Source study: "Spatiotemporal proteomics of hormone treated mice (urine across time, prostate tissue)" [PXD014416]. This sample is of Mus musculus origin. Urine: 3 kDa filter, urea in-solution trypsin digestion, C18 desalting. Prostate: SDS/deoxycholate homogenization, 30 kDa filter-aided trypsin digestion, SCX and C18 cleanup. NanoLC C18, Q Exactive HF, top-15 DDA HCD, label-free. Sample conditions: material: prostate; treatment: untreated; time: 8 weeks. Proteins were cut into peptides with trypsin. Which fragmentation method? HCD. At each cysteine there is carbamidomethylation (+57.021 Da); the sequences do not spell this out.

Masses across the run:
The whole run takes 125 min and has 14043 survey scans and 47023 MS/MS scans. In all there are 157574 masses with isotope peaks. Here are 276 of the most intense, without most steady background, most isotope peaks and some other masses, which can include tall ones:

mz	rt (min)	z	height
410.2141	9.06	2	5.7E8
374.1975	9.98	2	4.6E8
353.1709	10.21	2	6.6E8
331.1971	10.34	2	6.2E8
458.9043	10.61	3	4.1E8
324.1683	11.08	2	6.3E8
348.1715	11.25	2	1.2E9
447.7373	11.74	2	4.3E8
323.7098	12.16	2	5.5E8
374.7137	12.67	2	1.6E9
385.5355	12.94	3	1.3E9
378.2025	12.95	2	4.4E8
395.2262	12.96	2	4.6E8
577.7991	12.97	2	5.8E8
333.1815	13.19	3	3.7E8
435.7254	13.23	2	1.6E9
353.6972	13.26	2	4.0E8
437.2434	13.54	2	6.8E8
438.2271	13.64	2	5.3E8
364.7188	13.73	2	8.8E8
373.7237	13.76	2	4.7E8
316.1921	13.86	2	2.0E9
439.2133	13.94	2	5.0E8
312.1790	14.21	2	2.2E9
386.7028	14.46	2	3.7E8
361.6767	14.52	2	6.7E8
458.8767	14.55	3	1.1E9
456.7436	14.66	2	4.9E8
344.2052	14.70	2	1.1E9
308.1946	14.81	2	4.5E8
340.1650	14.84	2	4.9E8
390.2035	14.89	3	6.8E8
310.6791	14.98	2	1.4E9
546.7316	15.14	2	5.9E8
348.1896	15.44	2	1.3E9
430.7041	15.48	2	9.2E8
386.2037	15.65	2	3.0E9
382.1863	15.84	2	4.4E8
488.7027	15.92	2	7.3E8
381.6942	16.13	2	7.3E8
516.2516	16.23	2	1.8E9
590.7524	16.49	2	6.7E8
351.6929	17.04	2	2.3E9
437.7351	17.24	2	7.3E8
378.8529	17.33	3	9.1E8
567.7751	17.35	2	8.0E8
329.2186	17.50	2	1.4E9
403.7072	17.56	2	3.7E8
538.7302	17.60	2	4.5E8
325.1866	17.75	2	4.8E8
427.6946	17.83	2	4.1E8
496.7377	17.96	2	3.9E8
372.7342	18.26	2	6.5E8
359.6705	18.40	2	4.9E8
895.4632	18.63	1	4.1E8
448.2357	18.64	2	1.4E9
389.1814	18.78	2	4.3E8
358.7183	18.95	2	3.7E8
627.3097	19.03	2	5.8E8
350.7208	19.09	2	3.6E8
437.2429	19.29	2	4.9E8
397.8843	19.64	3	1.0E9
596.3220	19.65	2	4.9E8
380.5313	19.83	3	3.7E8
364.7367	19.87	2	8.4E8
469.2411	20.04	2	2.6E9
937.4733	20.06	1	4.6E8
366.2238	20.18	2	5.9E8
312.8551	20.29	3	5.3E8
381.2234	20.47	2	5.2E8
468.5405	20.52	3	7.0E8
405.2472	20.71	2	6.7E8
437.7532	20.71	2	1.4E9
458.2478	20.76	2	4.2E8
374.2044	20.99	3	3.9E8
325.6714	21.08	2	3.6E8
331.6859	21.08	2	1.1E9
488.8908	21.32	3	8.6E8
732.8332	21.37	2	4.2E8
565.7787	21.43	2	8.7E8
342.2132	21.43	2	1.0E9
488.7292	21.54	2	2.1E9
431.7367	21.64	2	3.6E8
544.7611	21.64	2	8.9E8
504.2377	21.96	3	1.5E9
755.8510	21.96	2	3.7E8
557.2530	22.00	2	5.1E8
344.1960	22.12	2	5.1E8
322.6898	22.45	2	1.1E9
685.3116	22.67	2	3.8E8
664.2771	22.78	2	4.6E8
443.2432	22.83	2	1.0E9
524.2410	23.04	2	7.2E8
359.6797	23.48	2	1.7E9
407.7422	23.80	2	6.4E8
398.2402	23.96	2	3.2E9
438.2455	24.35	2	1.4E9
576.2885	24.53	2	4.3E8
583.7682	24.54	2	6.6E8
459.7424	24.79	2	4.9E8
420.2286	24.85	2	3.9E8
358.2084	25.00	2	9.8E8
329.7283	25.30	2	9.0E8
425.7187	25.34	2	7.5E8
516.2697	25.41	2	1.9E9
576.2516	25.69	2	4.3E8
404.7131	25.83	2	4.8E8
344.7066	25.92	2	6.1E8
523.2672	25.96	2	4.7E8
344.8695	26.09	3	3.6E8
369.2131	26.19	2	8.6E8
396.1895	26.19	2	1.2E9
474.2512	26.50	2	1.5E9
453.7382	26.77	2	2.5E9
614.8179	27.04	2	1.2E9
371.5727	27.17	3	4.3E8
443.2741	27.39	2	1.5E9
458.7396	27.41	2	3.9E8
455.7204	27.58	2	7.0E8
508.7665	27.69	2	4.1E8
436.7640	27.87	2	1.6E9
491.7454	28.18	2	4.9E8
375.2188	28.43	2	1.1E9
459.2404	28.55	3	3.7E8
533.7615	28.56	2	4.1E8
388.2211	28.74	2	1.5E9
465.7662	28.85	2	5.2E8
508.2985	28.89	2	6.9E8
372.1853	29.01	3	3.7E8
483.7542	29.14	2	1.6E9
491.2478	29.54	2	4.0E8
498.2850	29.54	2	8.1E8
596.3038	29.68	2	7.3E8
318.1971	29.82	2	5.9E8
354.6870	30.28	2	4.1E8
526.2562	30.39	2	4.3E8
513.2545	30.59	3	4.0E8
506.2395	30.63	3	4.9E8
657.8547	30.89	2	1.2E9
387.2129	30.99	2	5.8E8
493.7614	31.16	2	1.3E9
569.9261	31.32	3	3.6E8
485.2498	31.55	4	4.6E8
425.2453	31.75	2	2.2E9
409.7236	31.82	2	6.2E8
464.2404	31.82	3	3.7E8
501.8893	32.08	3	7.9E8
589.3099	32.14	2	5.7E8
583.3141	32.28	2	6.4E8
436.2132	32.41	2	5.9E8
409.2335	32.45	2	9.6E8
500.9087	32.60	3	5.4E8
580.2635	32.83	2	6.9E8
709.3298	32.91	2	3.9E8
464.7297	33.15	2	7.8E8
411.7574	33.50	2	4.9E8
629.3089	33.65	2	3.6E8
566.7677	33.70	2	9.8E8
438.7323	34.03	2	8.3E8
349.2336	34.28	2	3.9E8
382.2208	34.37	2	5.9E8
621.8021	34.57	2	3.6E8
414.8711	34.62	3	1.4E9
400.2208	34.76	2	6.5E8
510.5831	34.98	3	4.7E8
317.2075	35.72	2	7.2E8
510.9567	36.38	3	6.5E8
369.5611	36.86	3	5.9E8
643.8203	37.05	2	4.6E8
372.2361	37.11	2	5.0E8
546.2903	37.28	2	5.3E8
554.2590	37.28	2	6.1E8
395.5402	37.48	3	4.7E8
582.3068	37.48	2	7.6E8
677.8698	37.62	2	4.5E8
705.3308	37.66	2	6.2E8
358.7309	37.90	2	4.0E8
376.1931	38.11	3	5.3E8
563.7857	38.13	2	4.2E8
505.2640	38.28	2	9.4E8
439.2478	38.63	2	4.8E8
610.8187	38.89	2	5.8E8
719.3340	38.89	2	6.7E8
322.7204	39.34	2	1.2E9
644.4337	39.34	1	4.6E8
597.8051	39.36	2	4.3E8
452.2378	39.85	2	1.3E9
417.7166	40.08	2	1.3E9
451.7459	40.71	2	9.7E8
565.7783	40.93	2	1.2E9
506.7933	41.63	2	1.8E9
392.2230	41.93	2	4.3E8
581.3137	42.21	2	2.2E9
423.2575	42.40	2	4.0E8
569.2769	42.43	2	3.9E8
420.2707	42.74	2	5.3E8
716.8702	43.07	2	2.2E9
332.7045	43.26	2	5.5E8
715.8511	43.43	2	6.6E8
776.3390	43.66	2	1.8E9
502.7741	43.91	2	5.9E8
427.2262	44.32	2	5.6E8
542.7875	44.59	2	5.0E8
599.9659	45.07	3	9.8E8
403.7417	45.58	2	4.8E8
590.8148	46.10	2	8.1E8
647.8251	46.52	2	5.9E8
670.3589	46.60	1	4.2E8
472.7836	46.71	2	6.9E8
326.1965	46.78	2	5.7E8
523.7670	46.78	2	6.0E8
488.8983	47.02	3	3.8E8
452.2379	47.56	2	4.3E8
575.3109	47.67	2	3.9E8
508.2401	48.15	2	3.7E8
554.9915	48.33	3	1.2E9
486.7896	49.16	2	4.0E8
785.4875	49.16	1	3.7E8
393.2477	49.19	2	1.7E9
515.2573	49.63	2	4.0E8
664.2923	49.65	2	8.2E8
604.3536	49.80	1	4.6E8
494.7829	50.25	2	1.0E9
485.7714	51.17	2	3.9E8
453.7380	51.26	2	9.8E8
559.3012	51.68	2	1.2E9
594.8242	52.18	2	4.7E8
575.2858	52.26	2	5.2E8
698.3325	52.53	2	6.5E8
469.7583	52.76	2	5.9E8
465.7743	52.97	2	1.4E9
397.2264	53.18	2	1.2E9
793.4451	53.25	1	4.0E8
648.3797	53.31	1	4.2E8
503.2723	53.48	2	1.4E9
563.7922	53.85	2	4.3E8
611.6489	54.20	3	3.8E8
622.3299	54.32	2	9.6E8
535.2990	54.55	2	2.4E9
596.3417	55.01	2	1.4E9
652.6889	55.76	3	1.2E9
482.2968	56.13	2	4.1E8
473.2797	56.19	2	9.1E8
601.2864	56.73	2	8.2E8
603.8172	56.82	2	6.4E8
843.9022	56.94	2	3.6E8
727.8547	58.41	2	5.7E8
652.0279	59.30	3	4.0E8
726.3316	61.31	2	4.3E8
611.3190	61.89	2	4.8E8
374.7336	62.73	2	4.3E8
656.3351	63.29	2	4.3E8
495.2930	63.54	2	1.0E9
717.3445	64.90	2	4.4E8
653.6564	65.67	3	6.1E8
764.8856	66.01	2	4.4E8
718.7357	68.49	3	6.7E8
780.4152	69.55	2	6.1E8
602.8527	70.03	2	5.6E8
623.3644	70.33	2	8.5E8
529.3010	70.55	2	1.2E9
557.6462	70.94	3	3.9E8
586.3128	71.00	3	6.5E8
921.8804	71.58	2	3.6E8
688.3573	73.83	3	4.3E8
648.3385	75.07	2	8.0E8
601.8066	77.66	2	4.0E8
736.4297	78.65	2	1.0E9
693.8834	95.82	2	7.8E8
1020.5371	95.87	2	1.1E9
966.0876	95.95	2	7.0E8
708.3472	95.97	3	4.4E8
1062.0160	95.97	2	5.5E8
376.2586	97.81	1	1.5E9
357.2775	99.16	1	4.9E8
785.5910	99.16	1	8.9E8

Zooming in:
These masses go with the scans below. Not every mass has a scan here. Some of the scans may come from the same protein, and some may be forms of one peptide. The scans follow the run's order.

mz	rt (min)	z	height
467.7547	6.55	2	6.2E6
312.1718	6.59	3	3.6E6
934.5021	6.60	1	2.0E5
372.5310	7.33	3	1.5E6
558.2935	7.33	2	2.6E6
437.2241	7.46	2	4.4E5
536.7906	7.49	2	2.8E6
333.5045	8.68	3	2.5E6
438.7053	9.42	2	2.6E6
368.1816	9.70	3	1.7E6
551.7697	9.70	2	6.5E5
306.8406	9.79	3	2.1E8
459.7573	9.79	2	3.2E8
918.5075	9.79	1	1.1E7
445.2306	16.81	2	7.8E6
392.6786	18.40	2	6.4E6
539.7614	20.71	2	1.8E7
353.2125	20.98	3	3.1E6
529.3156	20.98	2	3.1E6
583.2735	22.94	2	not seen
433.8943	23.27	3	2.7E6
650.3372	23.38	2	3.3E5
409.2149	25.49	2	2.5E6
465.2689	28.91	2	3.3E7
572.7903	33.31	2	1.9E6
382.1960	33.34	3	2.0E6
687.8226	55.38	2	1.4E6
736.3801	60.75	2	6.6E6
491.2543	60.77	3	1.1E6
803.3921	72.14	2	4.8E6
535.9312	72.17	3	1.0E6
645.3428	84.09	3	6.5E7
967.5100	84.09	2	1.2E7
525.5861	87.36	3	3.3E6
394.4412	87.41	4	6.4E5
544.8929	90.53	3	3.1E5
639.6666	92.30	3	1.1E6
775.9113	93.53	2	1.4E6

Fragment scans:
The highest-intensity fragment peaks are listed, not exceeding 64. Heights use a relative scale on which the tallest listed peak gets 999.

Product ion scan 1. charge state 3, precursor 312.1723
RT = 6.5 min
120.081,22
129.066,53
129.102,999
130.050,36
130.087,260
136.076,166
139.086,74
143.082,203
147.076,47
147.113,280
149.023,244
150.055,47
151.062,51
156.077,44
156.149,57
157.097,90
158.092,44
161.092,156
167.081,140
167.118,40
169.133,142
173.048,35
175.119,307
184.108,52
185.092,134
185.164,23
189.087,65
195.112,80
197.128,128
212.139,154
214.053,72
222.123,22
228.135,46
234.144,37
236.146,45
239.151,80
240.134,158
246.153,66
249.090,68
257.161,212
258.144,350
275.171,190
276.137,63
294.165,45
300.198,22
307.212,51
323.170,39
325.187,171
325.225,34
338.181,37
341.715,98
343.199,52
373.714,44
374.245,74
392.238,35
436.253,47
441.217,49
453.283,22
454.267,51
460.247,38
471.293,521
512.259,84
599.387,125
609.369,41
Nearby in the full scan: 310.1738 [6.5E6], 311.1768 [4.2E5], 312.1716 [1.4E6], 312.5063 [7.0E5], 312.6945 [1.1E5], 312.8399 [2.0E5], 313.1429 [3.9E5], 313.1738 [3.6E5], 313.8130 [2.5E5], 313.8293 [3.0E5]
Match: STM[+15.9949]KPVQK
Confidence in the match: 0.99
Protein: Endoplasmic reticulum chaperone BiP (Hspa5, P20029)
Ions assigned:
y1-H2O: 129.102
y1-NH3: 130.087
y1: 147.113
a2: 161.092
b2: 189.087
y4²⁺: 236.146
y2-H2O: 257.161
y2-NH3: 258.144
y2: 275.171
y5²⁺: 300.198
int(PVQ): 325.187
int(KPV): 325.225
y6-CH4SO²⁺: 341.715
y6²⁺: 373.714
y3: 374.245
y4-H2O: 453.283
y4-NH3: 454.267
y4: 471.293
y5: 599.387

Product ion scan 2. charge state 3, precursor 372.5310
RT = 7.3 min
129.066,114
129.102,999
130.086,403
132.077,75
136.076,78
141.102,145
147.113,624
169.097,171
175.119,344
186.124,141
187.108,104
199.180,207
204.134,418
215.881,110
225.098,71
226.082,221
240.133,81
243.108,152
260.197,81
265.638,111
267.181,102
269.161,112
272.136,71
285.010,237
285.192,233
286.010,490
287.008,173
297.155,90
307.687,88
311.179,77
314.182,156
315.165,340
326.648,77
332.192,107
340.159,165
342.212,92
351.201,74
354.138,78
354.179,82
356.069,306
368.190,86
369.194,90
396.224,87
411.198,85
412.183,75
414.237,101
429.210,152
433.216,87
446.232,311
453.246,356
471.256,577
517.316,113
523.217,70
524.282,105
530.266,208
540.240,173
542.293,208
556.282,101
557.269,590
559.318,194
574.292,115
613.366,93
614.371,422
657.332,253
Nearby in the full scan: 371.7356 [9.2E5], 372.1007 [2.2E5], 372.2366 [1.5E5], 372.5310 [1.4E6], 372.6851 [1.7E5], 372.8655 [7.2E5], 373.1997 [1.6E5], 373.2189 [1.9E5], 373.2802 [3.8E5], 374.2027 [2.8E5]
Match: KGVEGAQNQGK
Confidence in the match: 0.99
Protein: Ribosome-binding protein 1 (Rrbp1, Q99PL5)
Ions assigned:
int(GA): 129.066
y1-H2O: 129.102
y1-NH3: 130.086
y1: 147.113
b2-NH3: 169.097
b2: 186.124
y2-NH3: 187.108
y2: 204.134
int(QN): 243.108
b3-H2O: 267.181
b3: 285.192
y3-H2O: 314.182
y3-NH3: 315.165
y3: 332.192
b4-H2O: 396.224
b4: 414.237
y4-NH3: 429.210
y4: 446.232
b5-H2O: 453.246
b5: 471.256
b6-H2O: 524.282
b6: 542.293
y5-NH3: 557.269
y5: 574.292

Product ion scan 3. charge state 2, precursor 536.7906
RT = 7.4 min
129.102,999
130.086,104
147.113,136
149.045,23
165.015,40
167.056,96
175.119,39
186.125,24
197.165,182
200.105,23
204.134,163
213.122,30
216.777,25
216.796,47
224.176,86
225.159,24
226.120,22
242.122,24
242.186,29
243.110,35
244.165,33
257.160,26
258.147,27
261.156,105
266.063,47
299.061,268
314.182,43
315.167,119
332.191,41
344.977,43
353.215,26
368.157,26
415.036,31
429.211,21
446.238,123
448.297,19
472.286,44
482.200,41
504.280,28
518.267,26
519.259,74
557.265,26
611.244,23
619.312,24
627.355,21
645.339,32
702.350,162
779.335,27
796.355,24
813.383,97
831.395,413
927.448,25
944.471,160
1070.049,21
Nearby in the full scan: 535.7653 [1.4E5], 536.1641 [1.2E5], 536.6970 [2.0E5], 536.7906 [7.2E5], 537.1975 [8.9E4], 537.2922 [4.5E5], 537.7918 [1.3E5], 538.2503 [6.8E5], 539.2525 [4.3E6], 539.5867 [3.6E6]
Match: KIEGAQNQGK
Confidence in the match: 0.99
Protein: Ribosome-binding protein 1 (Rrbp1, Q99PL5)
Ions assigned:
y1-H2O: 129.102
y1-NH3: 130.086
y1: 147.113
y2-H2O: 186.125
int(AQ): 200.105
y2: 204.134
b2-H2O: 224.176
b2-NH3: 225.159
b2: 242.186
int(QN): 243.110
b6²⁺: 314.182
y3-NH3: 315.167
y3: 332.191
b3-H2O: 353.215
y4-NH3: 429.211
y4: 446.238
y5-NH3: 557.265
b6: 627.355
y6: 645.339
y7: 702.350
y8-H2O: 813.383
y8: 831.395
y9-NH3: 927.448
y9: 944.471

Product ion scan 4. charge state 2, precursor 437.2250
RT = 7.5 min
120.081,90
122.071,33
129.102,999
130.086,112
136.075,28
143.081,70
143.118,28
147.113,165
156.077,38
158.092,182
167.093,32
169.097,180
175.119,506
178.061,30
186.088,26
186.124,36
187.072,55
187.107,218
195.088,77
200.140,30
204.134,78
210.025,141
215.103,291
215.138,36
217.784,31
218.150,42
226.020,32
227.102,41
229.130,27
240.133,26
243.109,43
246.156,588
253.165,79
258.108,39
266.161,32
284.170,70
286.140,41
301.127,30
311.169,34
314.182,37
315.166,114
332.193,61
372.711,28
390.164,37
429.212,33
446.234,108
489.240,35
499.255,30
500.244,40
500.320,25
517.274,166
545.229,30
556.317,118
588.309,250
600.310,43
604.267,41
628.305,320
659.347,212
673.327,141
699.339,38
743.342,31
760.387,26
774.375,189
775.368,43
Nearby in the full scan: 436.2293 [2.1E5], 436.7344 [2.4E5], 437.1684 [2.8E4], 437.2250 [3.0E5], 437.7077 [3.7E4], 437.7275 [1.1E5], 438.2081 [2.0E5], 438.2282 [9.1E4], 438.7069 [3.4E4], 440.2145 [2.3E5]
Match: VDAAANQGK
Confidence in the match: 0.99
Protein: Ribosome-binding protein 1 (Rrbp1, Q99PL5)
Ions assigned:
y1-H2O: 129.102
y1-NH3: 130.086
y1: 147.113
y2-H2O: 186.124
a2: 187.107
y2: 204.134
b2: 215.103
int(DAA): 258.108
b3: 286.140
y3-H2O: 314.182
y3-NH3: 315.166
y3: 332.193
y4-NH3: 429.212
y4: 446.234
y5-NH3: 500.244
y5: 517.274
y6: 588.309
y7: 659.347
y8: 774.375

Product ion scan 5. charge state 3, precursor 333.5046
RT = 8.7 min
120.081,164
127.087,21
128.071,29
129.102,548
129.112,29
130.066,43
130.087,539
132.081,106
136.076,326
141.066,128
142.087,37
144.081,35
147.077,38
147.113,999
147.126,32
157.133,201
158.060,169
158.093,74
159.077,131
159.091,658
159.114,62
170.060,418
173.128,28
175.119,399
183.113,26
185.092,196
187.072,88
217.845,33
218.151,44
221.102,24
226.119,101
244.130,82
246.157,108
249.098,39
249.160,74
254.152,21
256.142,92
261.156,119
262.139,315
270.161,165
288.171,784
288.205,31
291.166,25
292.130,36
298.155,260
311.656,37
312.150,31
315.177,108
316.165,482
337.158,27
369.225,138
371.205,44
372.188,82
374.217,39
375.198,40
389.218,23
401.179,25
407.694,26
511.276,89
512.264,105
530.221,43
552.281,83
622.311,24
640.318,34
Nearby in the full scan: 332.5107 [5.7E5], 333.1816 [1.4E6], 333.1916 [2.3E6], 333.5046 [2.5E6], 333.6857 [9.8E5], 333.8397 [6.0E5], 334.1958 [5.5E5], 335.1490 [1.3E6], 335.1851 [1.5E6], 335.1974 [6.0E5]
Match: ALSSQ[+0.9840]HQAR
Confidence in the match: 0.80
Protein: Endoplasmic reticulum chaperone BiP (Hspa5, P20029), if the peptide is right
Ions assigned:
R immonium: 129.112
a2: 157.133
y1-NH3: 158.093
y1: 175.119
y2: 246.157
b3-H2O: 254.152
y4²⁺: 256.142
y5-NH3²⁺: 312.150
y3: 374.217
y7²⁺: 407.694
y4: 511.276
y5: 640.318

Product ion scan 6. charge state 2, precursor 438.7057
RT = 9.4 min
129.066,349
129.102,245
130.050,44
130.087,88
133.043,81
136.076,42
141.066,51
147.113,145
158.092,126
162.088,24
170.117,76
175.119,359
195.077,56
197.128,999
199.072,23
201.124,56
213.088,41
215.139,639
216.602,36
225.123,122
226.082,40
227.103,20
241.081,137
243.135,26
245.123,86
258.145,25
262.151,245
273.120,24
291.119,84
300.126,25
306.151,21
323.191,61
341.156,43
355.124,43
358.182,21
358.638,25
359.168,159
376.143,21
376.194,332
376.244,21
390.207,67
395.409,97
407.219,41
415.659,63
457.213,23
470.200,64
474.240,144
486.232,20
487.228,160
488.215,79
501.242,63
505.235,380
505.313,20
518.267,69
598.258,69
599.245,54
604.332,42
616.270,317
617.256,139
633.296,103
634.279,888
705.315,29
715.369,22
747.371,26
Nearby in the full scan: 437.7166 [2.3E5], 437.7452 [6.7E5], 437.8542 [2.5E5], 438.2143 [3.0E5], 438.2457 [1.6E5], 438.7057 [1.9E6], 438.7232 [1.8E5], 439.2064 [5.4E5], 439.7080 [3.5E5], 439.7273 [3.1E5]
Match: EIEENSR
Confidence in the match: 0.99
Protein: Pyridoxal-dependent decarboxylase domain-containing protein 1 (Pdxdc1, Q99K01)
Ions assigned:
y1-NH3: 158.092
y1: 175.119
a2: 215.139
b2-H2O: 225.123
b2: 243.135
y2-NH3: 245.123
y2: 262.151
y3-H2O: 358.182
y3-NH3: 359.168
y3: 376.194
y4-H2O: 487.228
y4-NH3: 488.215
y4: 505.235
y5-H2O: 616.270
y5-NH3: 617.256
y5: 634.279
y6: 747.371

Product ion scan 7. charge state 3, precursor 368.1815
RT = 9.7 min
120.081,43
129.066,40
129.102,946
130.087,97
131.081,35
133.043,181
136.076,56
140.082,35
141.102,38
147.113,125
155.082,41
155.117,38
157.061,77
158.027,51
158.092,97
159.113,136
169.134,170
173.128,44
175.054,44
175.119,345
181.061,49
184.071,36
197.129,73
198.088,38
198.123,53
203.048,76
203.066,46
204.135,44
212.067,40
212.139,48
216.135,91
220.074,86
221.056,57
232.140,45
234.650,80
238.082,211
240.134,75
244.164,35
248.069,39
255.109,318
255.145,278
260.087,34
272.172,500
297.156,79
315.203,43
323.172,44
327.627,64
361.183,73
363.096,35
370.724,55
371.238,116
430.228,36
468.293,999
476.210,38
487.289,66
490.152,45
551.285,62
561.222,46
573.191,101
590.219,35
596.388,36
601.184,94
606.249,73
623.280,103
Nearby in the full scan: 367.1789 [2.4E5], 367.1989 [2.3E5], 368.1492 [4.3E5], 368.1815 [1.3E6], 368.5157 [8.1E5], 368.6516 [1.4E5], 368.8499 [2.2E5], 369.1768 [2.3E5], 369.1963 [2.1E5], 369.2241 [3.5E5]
Match: CSDGSKPVPR
Confidence in the match: 0.99
Protein: Group XIIA secretory phospholipase A2 (Pla2g12a, Q9EPR2)
Ions assigned:
a1: 133.043
y1-NH3: 158.092
y1: 175.119
a2: 220.074
y4²⁺: 234.650
b2: 248.069
y2-NH3: 255.145
int(SDG): 260.087
y2: 272.172
b3: 363.096
y7²⁺: 370.724
y3: 371.238
y4: 468.293
y5: 596.388

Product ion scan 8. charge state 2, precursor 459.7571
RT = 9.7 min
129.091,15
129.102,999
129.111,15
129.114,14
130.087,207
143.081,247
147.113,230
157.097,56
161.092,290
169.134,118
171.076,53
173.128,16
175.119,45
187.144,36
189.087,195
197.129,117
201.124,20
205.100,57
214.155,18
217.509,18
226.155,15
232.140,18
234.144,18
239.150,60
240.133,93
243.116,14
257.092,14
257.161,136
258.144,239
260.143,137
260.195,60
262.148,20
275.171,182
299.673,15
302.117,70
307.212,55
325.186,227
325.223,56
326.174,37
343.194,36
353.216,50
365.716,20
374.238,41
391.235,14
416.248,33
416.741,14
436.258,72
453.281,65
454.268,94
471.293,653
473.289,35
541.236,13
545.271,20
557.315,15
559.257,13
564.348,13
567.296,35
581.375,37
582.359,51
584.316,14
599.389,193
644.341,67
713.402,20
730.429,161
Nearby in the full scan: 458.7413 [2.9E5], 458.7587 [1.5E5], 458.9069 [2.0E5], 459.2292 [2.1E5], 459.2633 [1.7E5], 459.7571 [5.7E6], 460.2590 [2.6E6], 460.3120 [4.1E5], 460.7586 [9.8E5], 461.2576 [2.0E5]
Relative to scan 1, the neutral mass is about 16.00 Da lighter. The peaks in common include scan 1's b2, y1, y2, y3, y4 and y5. Shifted by that mass, divided by the ion's charge: scan 1's y6²⁺ to 365.716.
Match: STMKPVQK
Confidence in the match: 0.99
Protein: Endoplasmic reticulum chaperone BiP (Hspa5, P20029)
Ions assigned:
y1-H2O: 129.102
y1-NH3: 130.087
y1: 147.113
a2: 161.092
int(PV-CO): 169.134
b2-H2O: 171.076
b2: 189.087
int(PV): 197.129
int(KP): 226.155
y2-H2O: 257.161
y2-NH3: 258.144
int(MK): 260.143
y2: 275.171
b3-H2O: 302.117
int(PVQ): 325.186
int(KPV): 325.223
y6²⁺: 365.716
y3: 374.238
y7²⁺: 416.248
y4-H2O: 453.281
y4-NH3: 454.268
y4: 471.293
b5: 545.271
y5-NH3: 582.359
y5: 599.389
b6: 644.341
y6-NH3: 713.402
y6: 730.429

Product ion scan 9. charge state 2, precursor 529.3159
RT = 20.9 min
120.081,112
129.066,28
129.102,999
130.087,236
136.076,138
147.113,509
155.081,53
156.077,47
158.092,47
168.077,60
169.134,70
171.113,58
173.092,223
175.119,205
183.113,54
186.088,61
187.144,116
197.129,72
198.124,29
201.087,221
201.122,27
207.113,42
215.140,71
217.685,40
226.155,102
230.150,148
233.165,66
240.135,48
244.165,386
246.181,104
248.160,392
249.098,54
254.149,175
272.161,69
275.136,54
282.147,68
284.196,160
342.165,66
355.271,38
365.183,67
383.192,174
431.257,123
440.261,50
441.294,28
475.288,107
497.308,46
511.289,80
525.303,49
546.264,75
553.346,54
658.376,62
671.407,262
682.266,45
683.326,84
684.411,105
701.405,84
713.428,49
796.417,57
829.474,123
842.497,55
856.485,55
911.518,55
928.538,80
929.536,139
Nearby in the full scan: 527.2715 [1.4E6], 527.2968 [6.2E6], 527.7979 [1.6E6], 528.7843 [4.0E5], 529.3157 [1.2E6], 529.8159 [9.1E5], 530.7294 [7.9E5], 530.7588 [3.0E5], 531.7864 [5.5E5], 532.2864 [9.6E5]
Match: KSAILEATPK
Confidence in the match: 0.99
Protein: Ribosome-binding protein 1 (Rrbp1, Q99PL5)
Ions assigned:
y1-H2O: 129.102
y1-NH3: 130.087
y1: 147.113
b2-H2O: 198.124
y2-H2O: 226.155
y2: 244.165
int(SAI-H2O): 254.149
int(SAI): 272.161
y6: 658.376
y8: 842.497
b9: 911.518
y9: 929.536

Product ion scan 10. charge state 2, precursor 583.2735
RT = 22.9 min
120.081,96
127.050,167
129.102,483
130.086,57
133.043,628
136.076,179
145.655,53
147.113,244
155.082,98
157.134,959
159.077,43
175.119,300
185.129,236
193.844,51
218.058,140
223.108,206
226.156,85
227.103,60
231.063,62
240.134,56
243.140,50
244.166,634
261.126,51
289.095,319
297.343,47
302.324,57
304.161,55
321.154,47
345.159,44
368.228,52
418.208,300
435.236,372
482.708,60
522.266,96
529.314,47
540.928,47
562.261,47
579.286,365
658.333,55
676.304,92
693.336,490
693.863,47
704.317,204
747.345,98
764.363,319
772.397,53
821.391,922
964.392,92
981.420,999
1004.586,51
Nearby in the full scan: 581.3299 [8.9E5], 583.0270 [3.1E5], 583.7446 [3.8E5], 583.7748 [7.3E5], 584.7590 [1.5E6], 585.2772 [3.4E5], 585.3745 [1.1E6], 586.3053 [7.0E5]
Match: AICGANGSPYR
Confidence in the match: 0.99
Protein: Angiogenin (Ang, P21570)
Ions assigned:
C(cam) immonium: 133.043
Y immonium: 136.076
a2: 157.134
y1: 175.119
b2: 185.129
int(CG): 218.058
int(PY): 261.126
int(CGA): 289.095
y2-NH3: 321.154
b3: 345.159
y3-NH3: 418.208
y3: 435.236
y4: 522.266
y5-NH3: 562.261
y5: 579.286
y6-NH3: 676.304
y6: 693.336
y7-NH3: 747.345
y7: 764.363
y8: 821.391
y9-NH3: 964.392
y9: 981.420

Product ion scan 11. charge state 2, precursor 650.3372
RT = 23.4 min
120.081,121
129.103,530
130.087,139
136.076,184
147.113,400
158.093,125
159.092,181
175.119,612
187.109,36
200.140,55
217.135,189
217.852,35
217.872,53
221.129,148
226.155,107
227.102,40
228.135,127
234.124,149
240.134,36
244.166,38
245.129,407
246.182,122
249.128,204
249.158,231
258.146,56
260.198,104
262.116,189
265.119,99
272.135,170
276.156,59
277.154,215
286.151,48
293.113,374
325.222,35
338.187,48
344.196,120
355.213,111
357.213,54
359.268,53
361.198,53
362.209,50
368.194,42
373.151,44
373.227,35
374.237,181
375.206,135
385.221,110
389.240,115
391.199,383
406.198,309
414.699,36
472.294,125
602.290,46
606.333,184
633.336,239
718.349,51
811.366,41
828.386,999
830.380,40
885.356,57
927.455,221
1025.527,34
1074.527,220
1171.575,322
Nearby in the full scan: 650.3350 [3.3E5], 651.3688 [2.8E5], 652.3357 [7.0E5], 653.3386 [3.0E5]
Match: KPFVPENSPER
Confidence in the match: 0.99
Protein: Surfeit locus protein 1 (Surf1, P09925)
Ions assigned:
F immonium: 120.081
y1-NH3: 158.093
y1: 175.119
b2: 226.155
y2-H2O: 286.151
int(PFV): 344.196
b3-H2O: 355.213
b3: 373.227
y7²⁺: 414.699
b4: 472.294
y5: 602.290
y7-NH3: 811.366
y7: 828.386
y8: 927.455
y9: 1074.527
y10: 1171.575

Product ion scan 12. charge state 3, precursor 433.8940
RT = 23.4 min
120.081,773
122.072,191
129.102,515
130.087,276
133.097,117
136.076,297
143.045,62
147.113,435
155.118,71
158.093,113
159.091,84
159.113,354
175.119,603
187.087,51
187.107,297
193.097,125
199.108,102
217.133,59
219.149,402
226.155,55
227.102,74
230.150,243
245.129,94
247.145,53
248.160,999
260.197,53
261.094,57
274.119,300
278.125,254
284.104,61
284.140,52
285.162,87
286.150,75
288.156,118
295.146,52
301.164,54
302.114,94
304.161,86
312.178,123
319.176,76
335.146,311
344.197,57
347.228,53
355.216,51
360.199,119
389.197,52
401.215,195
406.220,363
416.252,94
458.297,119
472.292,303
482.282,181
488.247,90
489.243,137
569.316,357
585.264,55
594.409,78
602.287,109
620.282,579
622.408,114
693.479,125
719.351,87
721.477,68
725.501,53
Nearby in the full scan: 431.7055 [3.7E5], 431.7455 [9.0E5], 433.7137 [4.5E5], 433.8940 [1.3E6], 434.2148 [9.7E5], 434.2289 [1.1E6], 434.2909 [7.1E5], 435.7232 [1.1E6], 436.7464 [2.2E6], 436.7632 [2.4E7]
Same neutral mass as scan 11, in a different charge state and at about the same time. Recurring here: that scan's b2, b4, y1 and y5.
Match: KPFVPENSPER
Confidence in the match: 0.99
Protein: Surfeit locus protein 1 (Surf1, P09925)
Ions assigned:
F immonium: 120.081
y1-NH3: 158.093
y1: 175.119
b2: 226.155
y2-H2O: 286.150
y2: 304.161
int(PFV): 344.197
b3-H2O: 355.216
y3: 401.215
b4: 472.292
y4: 488.247
y5-NH3: 585.264
y5: 602.287
Probably co-isolated: FVMEQGR [z=2] - b2 247.145, y3 360.199, y4 489.243, y5 620.282, y6 719.351

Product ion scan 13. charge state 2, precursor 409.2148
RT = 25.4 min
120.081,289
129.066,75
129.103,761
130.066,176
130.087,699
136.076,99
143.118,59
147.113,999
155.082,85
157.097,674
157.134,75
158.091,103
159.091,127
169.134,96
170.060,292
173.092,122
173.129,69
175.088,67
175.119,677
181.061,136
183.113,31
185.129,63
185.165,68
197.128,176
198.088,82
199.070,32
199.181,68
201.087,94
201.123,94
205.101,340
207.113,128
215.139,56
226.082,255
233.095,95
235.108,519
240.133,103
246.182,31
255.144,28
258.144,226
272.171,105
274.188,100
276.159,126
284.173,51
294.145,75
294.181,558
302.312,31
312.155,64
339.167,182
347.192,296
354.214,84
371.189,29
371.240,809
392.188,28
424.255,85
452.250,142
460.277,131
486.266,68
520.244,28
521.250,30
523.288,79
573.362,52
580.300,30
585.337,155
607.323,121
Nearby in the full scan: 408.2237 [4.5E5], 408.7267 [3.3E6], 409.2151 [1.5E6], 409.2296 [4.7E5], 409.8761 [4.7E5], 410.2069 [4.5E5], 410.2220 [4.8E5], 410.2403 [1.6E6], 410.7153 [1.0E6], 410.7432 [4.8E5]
Match: TMVDPVR
Confidence in the match: 0.99
Protein: Surfeit locus protein 1 (Surf1, P09925)
Ions assigned:
y1-NH3: 158.091
y1: 175.119
a2: 205.101
b2: 233.095
y2: 274.188
int(VDP): 312.155
y3-NH3: 354.214
y3: 371.240
y4: 486.266
y5: 585.337

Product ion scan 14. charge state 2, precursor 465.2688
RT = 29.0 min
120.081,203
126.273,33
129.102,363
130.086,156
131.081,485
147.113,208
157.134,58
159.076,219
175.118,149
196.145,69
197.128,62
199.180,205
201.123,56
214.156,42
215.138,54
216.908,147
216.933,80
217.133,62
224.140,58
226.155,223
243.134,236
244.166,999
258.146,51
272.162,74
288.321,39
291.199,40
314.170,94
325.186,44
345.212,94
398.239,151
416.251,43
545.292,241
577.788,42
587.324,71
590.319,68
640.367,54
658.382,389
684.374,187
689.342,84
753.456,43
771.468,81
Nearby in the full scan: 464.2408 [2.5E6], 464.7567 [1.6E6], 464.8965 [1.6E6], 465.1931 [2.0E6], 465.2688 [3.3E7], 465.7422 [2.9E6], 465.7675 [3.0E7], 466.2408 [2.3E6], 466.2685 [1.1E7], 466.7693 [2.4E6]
Relative to scan 9, this peptide measures about 128.09 Da lighter. The peaks in common include scan 9's y1, y2 and y6.
Match: SAILEATPK
Confidence in the match: 0.99
Protein: Ribosome-binding protein 1 (Rrbp1, Q99PL5)
Ions assigned:
y1-H2O: 129.102
y1-NH3: 130.086
a2: 131.081
y1: 147.113
b2: 159.076
int(LE-CO): 215.138
y2-H2O: 226.155
int(LE): 243.134
y2: 244.166
b3: 272.162
int(LEA): 314.170
y3: 345.212
y4-H2O: 398.239
y4: 416.251
y5: 545.292
y6-H2O: 640.367
y6: 658.382
y7-H2O: 753.456
y7: 771.468

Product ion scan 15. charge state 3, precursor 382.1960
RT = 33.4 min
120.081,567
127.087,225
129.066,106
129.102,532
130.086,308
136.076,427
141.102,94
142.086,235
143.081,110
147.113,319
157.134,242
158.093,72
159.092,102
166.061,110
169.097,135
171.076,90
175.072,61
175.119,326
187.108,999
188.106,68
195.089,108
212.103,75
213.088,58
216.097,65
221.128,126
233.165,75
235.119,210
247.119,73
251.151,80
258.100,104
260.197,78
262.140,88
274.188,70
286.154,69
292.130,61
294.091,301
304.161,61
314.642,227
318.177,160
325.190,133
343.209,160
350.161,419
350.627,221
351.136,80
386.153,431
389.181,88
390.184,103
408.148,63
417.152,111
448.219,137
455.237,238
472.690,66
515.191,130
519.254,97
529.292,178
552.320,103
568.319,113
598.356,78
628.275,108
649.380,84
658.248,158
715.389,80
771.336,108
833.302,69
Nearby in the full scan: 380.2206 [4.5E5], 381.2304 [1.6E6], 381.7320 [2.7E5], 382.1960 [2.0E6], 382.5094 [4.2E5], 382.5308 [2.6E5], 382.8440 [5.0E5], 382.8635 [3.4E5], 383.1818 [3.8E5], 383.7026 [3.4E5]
Match: DVNTFIHGNK
Confidence in the match: 0.99
Protein: Angiogenin (Ang, P21570)
Ions assigned:
F immonium: 120.081
y1-H2O: 129.102
y1-NH3: 130.086
y1: 147.113
a2: 187.108
y3: 318.177
y4: 455.237
y5: 568.319
y6: 715.389

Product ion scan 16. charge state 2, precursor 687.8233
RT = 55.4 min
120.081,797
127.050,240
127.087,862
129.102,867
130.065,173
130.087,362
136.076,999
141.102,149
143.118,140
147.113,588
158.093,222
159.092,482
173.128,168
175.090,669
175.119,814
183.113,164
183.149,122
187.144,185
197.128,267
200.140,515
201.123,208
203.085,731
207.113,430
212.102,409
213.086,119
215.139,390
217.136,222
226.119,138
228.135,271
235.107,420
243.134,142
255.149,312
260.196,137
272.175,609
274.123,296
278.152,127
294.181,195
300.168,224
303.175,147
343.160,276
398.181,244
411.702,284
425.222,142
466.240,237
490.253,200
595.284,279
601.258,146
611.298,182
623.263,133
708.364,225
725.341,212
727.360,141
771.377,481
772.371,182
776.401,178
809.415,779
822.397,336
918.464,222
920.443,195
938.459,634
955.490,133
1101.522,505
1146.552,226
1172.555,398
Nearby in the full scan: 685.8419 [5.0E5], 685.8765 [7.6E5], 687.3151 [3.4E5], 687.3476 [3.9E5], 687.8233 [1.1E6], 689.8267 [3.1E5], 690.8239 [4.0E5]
Match: AMAYETLEQYR
Confidence in the match: 0.99
Protein: Sperm-associated antigen 1 (Spag1, Q80ZX8)
Ions assigned:
Y immonium: 136.076
y1-NH3: 158.093
a2: 175.090
y1: 175.119
b2: 203.085
b3: 274.123
y3: 466.240
y4: 595.284
y5: 708.364
y6: 809.415
y7-H2O: 920.443
y7: 938.459
y8: 1101.522
y9: 1172.555

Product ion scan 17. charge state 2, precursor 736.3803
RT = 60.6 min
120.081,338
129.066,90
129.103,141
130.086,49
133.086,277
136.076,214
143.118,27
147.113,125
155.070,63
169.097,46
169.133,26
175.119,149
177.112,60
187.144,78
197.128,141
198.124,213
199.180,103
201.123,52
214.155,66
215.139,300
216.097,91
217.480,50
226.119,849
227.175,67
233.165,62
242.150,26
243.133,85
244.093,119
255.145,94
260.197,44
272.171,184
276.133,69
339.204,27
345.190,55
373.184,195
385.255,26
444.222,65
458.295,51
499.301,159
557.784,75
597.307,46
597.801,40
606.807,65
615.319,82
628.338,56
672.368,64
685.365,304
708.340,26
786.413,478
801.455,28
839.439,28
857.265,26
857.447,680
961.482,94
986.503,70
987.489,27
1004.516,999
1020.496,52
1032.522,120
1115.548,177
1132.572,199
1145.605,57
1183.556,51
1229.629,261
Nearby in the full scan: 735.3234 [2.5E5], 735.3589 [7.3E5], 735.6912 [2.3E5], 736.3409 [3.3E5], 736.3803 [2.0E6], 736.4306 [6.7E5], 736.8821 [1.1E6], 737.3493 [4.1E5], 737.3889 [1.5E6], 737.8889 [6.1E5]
Match: ELPQFATGENLPR
Confidence in the match: 0.99
Protein: Apoptosis inhibitor 5 (Api5, O35841)
Ions assigned:
F immonium: 120.081
y1: 175.119
int(PQ-CO): 198.124
a2: 215.139
int(EN-CO): 216.097
int(PQ): 226.119
b2: 243.133
int(EN): 244.093
y2-NH3: 255.145
y2: 272.171
int(QF): 276.133
int(LPQ): 339.204
int(PQF): 373.184
y3: 385.255
int(PQFA): 444.222
y4: 499.301
y10-H2O²⁺: 557.784
b5-H2O: 597.307
y11-NH3²⁺: 606.807
b5: 615.319
y5: 628.338
y6: 685.365
y7: 786.413
y8-H2O: 839.439
y8: 857.447
y9-H2O: 986.503
y9-NH3: 987.489
y9: 1004.516
y10-NH3: 1115.548
y10: 1132.572
b11-NH3: 1183.556
y11: 1229.629

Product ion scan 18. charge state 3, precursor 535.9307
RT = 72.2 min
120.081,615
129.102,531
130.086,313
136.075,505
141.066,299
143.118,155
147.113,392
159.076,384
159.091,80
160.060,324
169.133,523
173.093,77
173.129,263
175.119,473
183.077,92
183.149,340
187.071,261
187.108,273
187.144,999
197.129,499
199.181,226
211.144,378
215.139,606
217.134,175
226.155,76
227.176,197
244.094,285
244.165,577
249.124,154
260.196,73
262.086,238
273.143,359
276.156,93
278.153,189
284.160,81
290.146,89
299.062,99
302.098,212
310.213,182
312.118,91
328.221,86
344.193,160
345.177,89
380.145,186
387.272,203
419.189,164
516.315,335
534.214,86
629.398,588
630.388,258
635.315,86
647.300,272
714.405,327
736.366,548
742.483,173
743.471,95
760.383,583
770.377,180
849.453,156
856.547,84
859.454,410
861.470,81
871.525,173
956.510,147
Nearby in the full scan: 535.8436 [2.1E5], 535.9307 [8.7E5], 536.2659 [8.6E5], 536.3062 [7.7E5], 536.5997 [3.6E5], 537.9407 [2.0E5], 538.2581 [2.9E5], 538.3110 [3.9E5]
Match: GEDVDQLITCIQSK
Confidence in the match: 0.90
Protein: Pyridoxal-dependent decarboxylase domain-containing protein 1 (Pdxdc1, Q99K01)
Ions assigned:
y1-H2O: 129.102
y1-NH3: 130.086
y1: 147.113
a2: 159.076
y3-NH3²⁺: 173.093
b2: 187.071
b3: 302.098
y3-H2O: 344.193
y3-NH3: 345.177
y5: 635.315
y6: 736.366
y7: 849.453
Probably co-isolated: EAEILEVLR [z=2] - y1 175.119, y3 387.272, y4 516.315, y5 629.398, y6 742.483, y7 871.525

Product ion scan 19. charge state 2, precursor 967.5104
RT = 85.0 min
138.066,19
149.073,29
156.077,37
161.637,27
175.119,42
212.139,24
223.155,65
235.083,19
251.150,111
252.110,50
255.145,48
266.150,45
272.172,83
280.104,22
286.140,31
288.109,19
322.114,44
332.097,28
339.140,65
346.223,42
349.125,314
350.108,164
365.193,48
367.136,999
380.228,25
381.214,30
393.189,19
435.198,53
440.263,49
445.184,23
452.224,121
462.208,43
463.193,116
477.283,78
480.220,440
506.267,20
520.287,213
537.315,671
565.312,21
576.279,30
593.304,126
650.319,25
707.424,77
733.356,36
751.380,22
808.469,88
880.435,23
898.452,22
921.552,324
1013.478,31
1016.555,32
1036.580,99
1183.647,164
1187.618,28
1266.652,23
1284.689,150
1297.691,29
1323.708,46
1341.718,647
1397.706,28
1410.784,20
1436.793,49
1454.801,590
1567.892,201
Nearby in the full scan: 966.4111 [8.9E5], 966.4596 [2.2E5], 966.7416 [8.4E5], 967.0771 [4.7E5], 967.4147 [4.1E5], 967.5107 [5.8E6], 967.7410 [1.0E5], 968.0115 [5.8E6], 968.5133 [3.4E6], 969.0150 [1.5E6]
Match: DNHLLGTFDLTGIPPAPR
Confidence in the match: 0.99
Protein: Endoplasmic reticulum chaperone BiP (Hspa5, P20029)
Ions assigned:
y1: 175.119
int(HL-CO): 223.155
int(HL): 251.150
int(NH): 252.110
y2-NH3: 255.145
int(PPA): 266.150
y2: 272.172
a3: 339.140
b3-H2O: 349.125
b3-NH3: 350.108
int(NHL): 365.193
b3: 367.136
y4: 440.263
a4: 452.224
b4-H2O: 462.208
b4-NH3: 463.193
b4: 480.220
y5-NH3: 520.287
y5: 537.315
a5: 565.312
b5-NH3: 576.279
b5: 593.304
y7: 707.424
b7-H2O: 733.356
b7: 751.380
y8: 808.469
b8-H2O: 880.435
y9: 921.552
b9: 1013.478
y10: 1036.580
y11: 1183.647
y12: 1284.689
y13-H2O: 1323.708
y13: 1341.718
b13: 1397.706
y14-H2O: 1436.793
y14: 1454.801
y15: 1567.892

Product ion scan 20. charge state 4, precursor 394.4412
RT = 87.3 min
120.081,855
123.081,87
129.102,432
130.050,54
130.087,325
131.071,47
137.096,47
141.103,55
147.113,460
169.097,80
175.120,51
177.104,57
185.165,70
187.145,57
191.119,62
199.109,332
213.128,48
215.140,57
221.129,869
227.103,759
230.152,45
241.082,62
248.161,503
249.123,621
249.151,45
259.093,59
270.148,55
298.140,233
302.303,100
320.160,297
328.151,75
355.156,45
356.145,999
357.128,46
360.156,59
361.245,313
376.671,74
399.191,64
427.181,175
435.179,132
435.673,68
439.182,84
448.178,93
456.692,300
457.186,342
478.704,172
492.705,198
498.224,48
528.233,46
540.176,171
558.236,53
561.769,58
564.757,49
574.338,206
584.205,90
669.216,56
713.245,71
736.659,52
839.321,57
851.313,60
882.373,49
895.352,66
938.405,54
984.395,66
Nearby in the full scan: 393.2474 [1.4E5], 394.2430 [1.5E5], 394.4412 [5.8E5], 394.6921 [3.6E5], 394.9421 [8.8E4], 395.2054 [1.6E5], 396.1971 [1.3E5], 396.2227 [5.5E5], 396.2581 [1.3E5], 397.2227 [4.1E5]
Match: TFAPEEISAMVLTK with a calcium ion in place of two protons (+37.947 Da); the site is not settled
Confidence in the match: 0.90
Protein: Endoplasmic reticulum chaperone BiP (Hspa5, P20029)
Ions assigned:
F immonium: 120.081
y1-H2O: 129.102
y1-NH3: 130.087
int(AP-CO): 141.103
y1: 147.113
int(AP): 169.097
int(LT-CO): 187.145
int(LT): 215.140
a2: 221.129
y2-H2O: 230.152
y2: 248.161
b2: 249.123
b3: 320.160
y3: 361.245
b5: 584.205
b6: 713.245
b8-H2O: 895.352
b9: 984.395

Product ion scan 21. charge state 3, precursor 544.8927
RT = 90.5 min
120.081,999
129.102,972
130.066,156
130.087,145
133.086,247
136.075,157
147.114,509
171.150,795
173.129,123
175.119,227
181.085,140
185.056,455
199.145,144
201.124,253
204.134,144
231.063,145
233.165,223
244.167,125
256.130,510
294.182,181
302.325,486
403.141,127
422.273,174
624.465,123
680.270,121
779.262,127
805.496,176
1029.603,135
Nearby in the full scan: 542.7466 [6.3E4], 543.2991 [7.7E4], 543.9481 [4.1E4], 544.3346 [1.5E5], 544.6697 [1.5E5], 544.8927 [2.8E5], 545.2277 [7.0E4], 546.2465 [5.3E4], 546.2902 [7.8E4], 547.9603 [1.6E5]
Match: none found

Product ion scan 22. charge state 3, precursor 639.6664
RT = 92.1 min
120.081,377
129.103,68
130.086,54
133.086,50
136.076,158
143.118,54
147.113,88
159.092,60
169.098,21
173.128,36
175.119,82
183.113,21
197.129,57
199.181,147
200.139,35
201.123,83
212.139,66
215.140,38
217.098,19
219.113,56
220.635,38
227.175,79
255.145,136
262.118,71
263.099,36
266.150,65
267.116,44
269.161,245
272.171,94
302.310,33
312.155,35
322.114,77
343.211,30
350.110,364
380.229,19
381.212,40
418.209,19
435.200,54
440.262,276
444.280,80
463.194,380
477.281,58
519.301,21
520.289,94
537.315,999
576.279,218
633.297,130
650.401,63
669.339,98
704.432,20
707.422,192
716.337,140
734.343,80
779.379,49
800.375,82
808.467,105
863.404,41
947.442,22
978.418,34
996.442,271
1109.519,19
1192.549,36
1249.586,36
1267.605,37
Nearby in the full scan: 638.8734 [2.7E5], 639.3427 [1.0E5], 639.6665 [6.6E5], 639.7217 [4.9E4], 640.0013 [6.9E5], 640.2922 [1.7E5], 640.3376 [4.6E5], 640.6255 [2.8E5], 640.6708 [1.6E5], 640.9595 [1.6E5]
Compared with scan 19, this peptide measures about 17.03 Da lighter. The peaks in common include scan 19's y1, y2, y4, y5, y7 and y8. Moved by the same mass: scan 19's b3 to 350.110, b4 to 463.194, b5 to 576.279, b7 to 734.343, b9 to 996.442.
Match: DN[-17.0265]HLLGTFDLTGIPPAPR
Confidence in the match: 0.70
Protein: Endoplasmic reticulum chaperone BiP (Hspa5, P20029), if the peptide is right
Ions assigned:
F immonium: 120.081
int(PA): 169.098
y1: 175.119
int(LT-H2O): 197.129
int(LL-CO): 199.181
int(LT): 215.140
y4²⁺: 220.635
int(LL): 227.175
y2-NH3: 255.145
int(PPA): 266.150
y5²⁺: 269.161
y2: 272.171
a3: 322.114
y3: 343.211
b3: 350.110
a4: 435.200
y4: 440.262
b4: 463.194
y5-NH3: 520.289
y5: 537.315
b5: 576.279
b6: 633.297
y6: 650.401
y7: 707.422
b7-H2O: 716.337
b7: 734.343
b15-NH3²⁺: 779.379
y8: 808.467
b8-H2O: 863.404
b9: 996.442
b10: 1109.519
b12-H2O: 1249.586
b12: 1267.605

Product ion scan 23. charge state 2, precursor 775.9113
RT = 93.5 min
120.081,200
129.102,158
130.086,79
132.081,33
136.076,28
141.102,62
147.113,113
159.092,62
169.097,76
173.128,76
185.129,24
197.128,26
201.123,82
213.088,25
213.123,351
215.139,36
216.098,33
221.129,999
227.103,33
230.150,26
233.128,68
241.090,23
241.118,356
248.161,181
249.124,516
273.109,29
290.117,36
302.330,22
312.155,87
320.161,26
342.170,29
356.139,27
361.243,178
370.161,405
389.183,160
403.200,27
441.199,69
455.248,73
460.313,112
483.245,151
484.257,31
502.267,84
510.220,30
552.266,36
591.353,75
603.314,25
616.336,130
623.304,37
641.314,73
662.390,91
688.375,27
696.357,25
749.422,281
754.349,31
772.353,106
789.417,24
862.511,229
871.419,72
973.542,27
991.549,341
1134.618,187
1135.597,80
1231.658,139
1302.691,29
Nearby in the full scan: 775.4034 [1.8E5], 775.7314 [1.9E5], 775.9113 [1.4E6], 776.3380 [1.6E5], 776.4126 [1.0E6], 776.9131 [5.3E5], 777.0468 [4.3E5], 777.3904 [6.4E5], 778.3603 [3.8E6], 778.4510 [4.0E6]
Relative to scan 20, the neutral mass is about 23.93 Da lighter. The peaks in common include scan 20's b2, b3, y1, y2 and y3.
Match: TFAPE[+14.0157]EISAMVLTK
Confidence in the match: 0.90
Protein: Endoplasmic reticulum chaperone BiP (Hspa5, P20029)
Ions assigned:
F immonium: 120.081
y1-H2O: 129.102
y1-NH3: 130.086
int(AP-CO): 141.102
y1: 147.113
int(AP): 169.097
int(IS-CO): 173.128
int(LT-H2O): 197.128
int(IS): 201.123
int(PE[+14.0157]-CO): 213.123
int(LT): 215.139
a2: 221.129
y2-H2O: 230.150
int(PE[+14.0157]): 241.118
y2: 248.161
b2: 249.124
int(E[+14.0157]E): 273.109
int(SAM): 290.117
int(APE[+14.0157]): 312.155
b3: 320.161
y3: 361.243
int(PE[+14.0157]E): 370.161
int(SAMV): 389.183
int(ISAM): 403.200
int(APE[+14.0157]E): 441.199
y4: 460.313
int(PE[+14.0157]EI): 483.245
y5: 591.353
y11²⁺: 616.336
int(PE[+14.0157]EISA): 641.314
y6: 662.390
y7: 749.422
y8: 862.511
b8-H2O: 871.419
y9-H2O: 973.542
y9: 991.549
y10: 1134.618
y11: 1231.658
y12: 1302.691

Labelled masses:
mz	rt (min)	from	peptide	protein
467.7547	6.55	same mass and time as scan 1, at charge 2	STM[+15.9949]KPVQK	Hspa5
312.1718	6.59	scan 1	STM[+15.9949]KPVQK	Hspa5
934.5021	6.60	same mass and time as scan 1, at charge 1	STM[+15.9949]KPVQK	Hspa5
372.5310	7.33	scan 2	KGVEGAQNQGK	Rrbp1
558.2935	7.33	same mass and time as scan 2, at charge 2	KGVEGAQNQGK	Rrbp1
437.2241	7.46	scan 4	VDAAANQGK	Rrbp1
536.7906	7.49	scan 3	KIEGAQNQGK	Rrbp1
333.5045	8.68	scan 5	ALSSQ[+0.9840]HQAR (uncertain)	Hspa5, if the peptide is right
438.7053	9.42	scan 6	EIEENSR	Pdxdc1
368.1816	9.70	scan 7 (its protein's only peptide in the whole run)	CSDGSKPVPR	Pla2g12a (rests on one peptide)
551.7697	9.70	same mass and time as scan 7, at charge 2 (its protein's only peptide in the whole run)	CSDGSKPVPR	Pla2g12a (rests on one peptide)
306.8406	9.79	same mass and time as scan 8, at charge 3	STMKPVQK	Hspa5
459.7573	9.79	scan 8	STMKPVQK	Hspa5
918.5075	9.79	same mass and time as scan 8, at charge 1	STMKPVQK	Hspa5
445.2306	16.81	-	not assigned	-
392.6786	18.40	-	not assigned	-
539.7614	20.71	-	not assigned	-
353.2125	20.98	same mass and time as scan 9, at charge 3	KSAILEATPK	Rrbp1
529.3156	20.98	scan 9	KSAILEATPK	Rrbp1
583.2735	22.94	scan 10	AICGANGSPYR	Ang
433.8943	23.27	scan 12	KPFVPENSPER	Surf1
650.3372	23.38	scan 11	KPFVPENSPER	Surf1
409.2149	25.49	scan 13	TMVDPVR	Surf1
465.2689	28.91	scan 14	SAILEATPK	Rrbp1
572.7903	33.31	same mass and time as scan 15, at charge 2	DVNTFIHGNK	Ang
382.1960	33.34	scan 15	DVNTFIHGNK	Ang
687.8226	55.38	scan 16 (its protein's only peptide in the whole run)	AMAYETLEQYR	Spag1 (rests on one peptide)
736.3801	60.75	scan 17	ELPQFATGENLPR	Api5
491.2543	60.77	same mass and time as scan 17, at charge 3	ELPQFATGENLPR	Api5
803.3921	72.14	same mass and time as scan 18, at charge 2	GEDVDQLITCIQSK	Pdxdc1
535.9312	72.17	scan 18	GEDVDQLITCIQSK	Pdxdc1
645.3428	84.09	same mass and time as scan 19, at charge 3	DNHLLGTFDLTGIPPAPR	Hspa5
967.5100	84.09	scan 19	DNHLLGTFDLTGIPPAPR	Hspa5
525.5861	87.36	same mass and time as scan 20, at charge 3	TFAPEEISAMVLTK and a calcium ion in place of two protons (+37.947 Da), position not fixed by the fragments	Hspa5
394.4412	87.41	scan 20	TFAPEEISAMVLTK plus a calcium ion in place of two protons (+37.947 Da), site not determined	Hspa5
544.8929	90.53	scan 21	not assigned	-
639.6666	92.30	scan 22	DN[-17.0265]HLLGTFDLTGIPPAPR (uncertain)	Hspa5, if the peptide is right
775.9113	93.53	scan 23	TFAPE[+14.0157]EISAMVLTK	Hspa5

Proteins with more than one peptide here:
- Scans 1, 8, 19, 20 and 23: 3 peptides of Endoplasmic reticulum chaperone BiP (Hspa5, P20029). These scans cover residues 140-153, 338-345 and 476-493 of its 655 residues. Scans 5 and 22 may belong here too.
- Scans 2, 3, 4, 9 and 14: 5 peptides of Ribosome-binding protein 1 (Rrbp1, Q99PL5). These scans cover residues 166-175, 380-390, 431-440 and 793-801 of its 1605 residues.
- Scans 6 and 18: 2 peptides of Pyridoxal-dependent decarboxylase domain-containing protein 1 (Pdxdc1, Q99K01). These scans cover residues 472-485 and 598-604 of its 787 residues.
- Scans 10 and 15: 2 peptides of Angiogenin (Ang, P21570). These scans cover residues 65-74 and 79-89 of its 145 residues.
- Scans 11, 12 and 13: 2 peptides of Surfeit locus protein 1 (Surf1, P09925). These scans cover residues 145-151 and 220-230 of its 306 residues.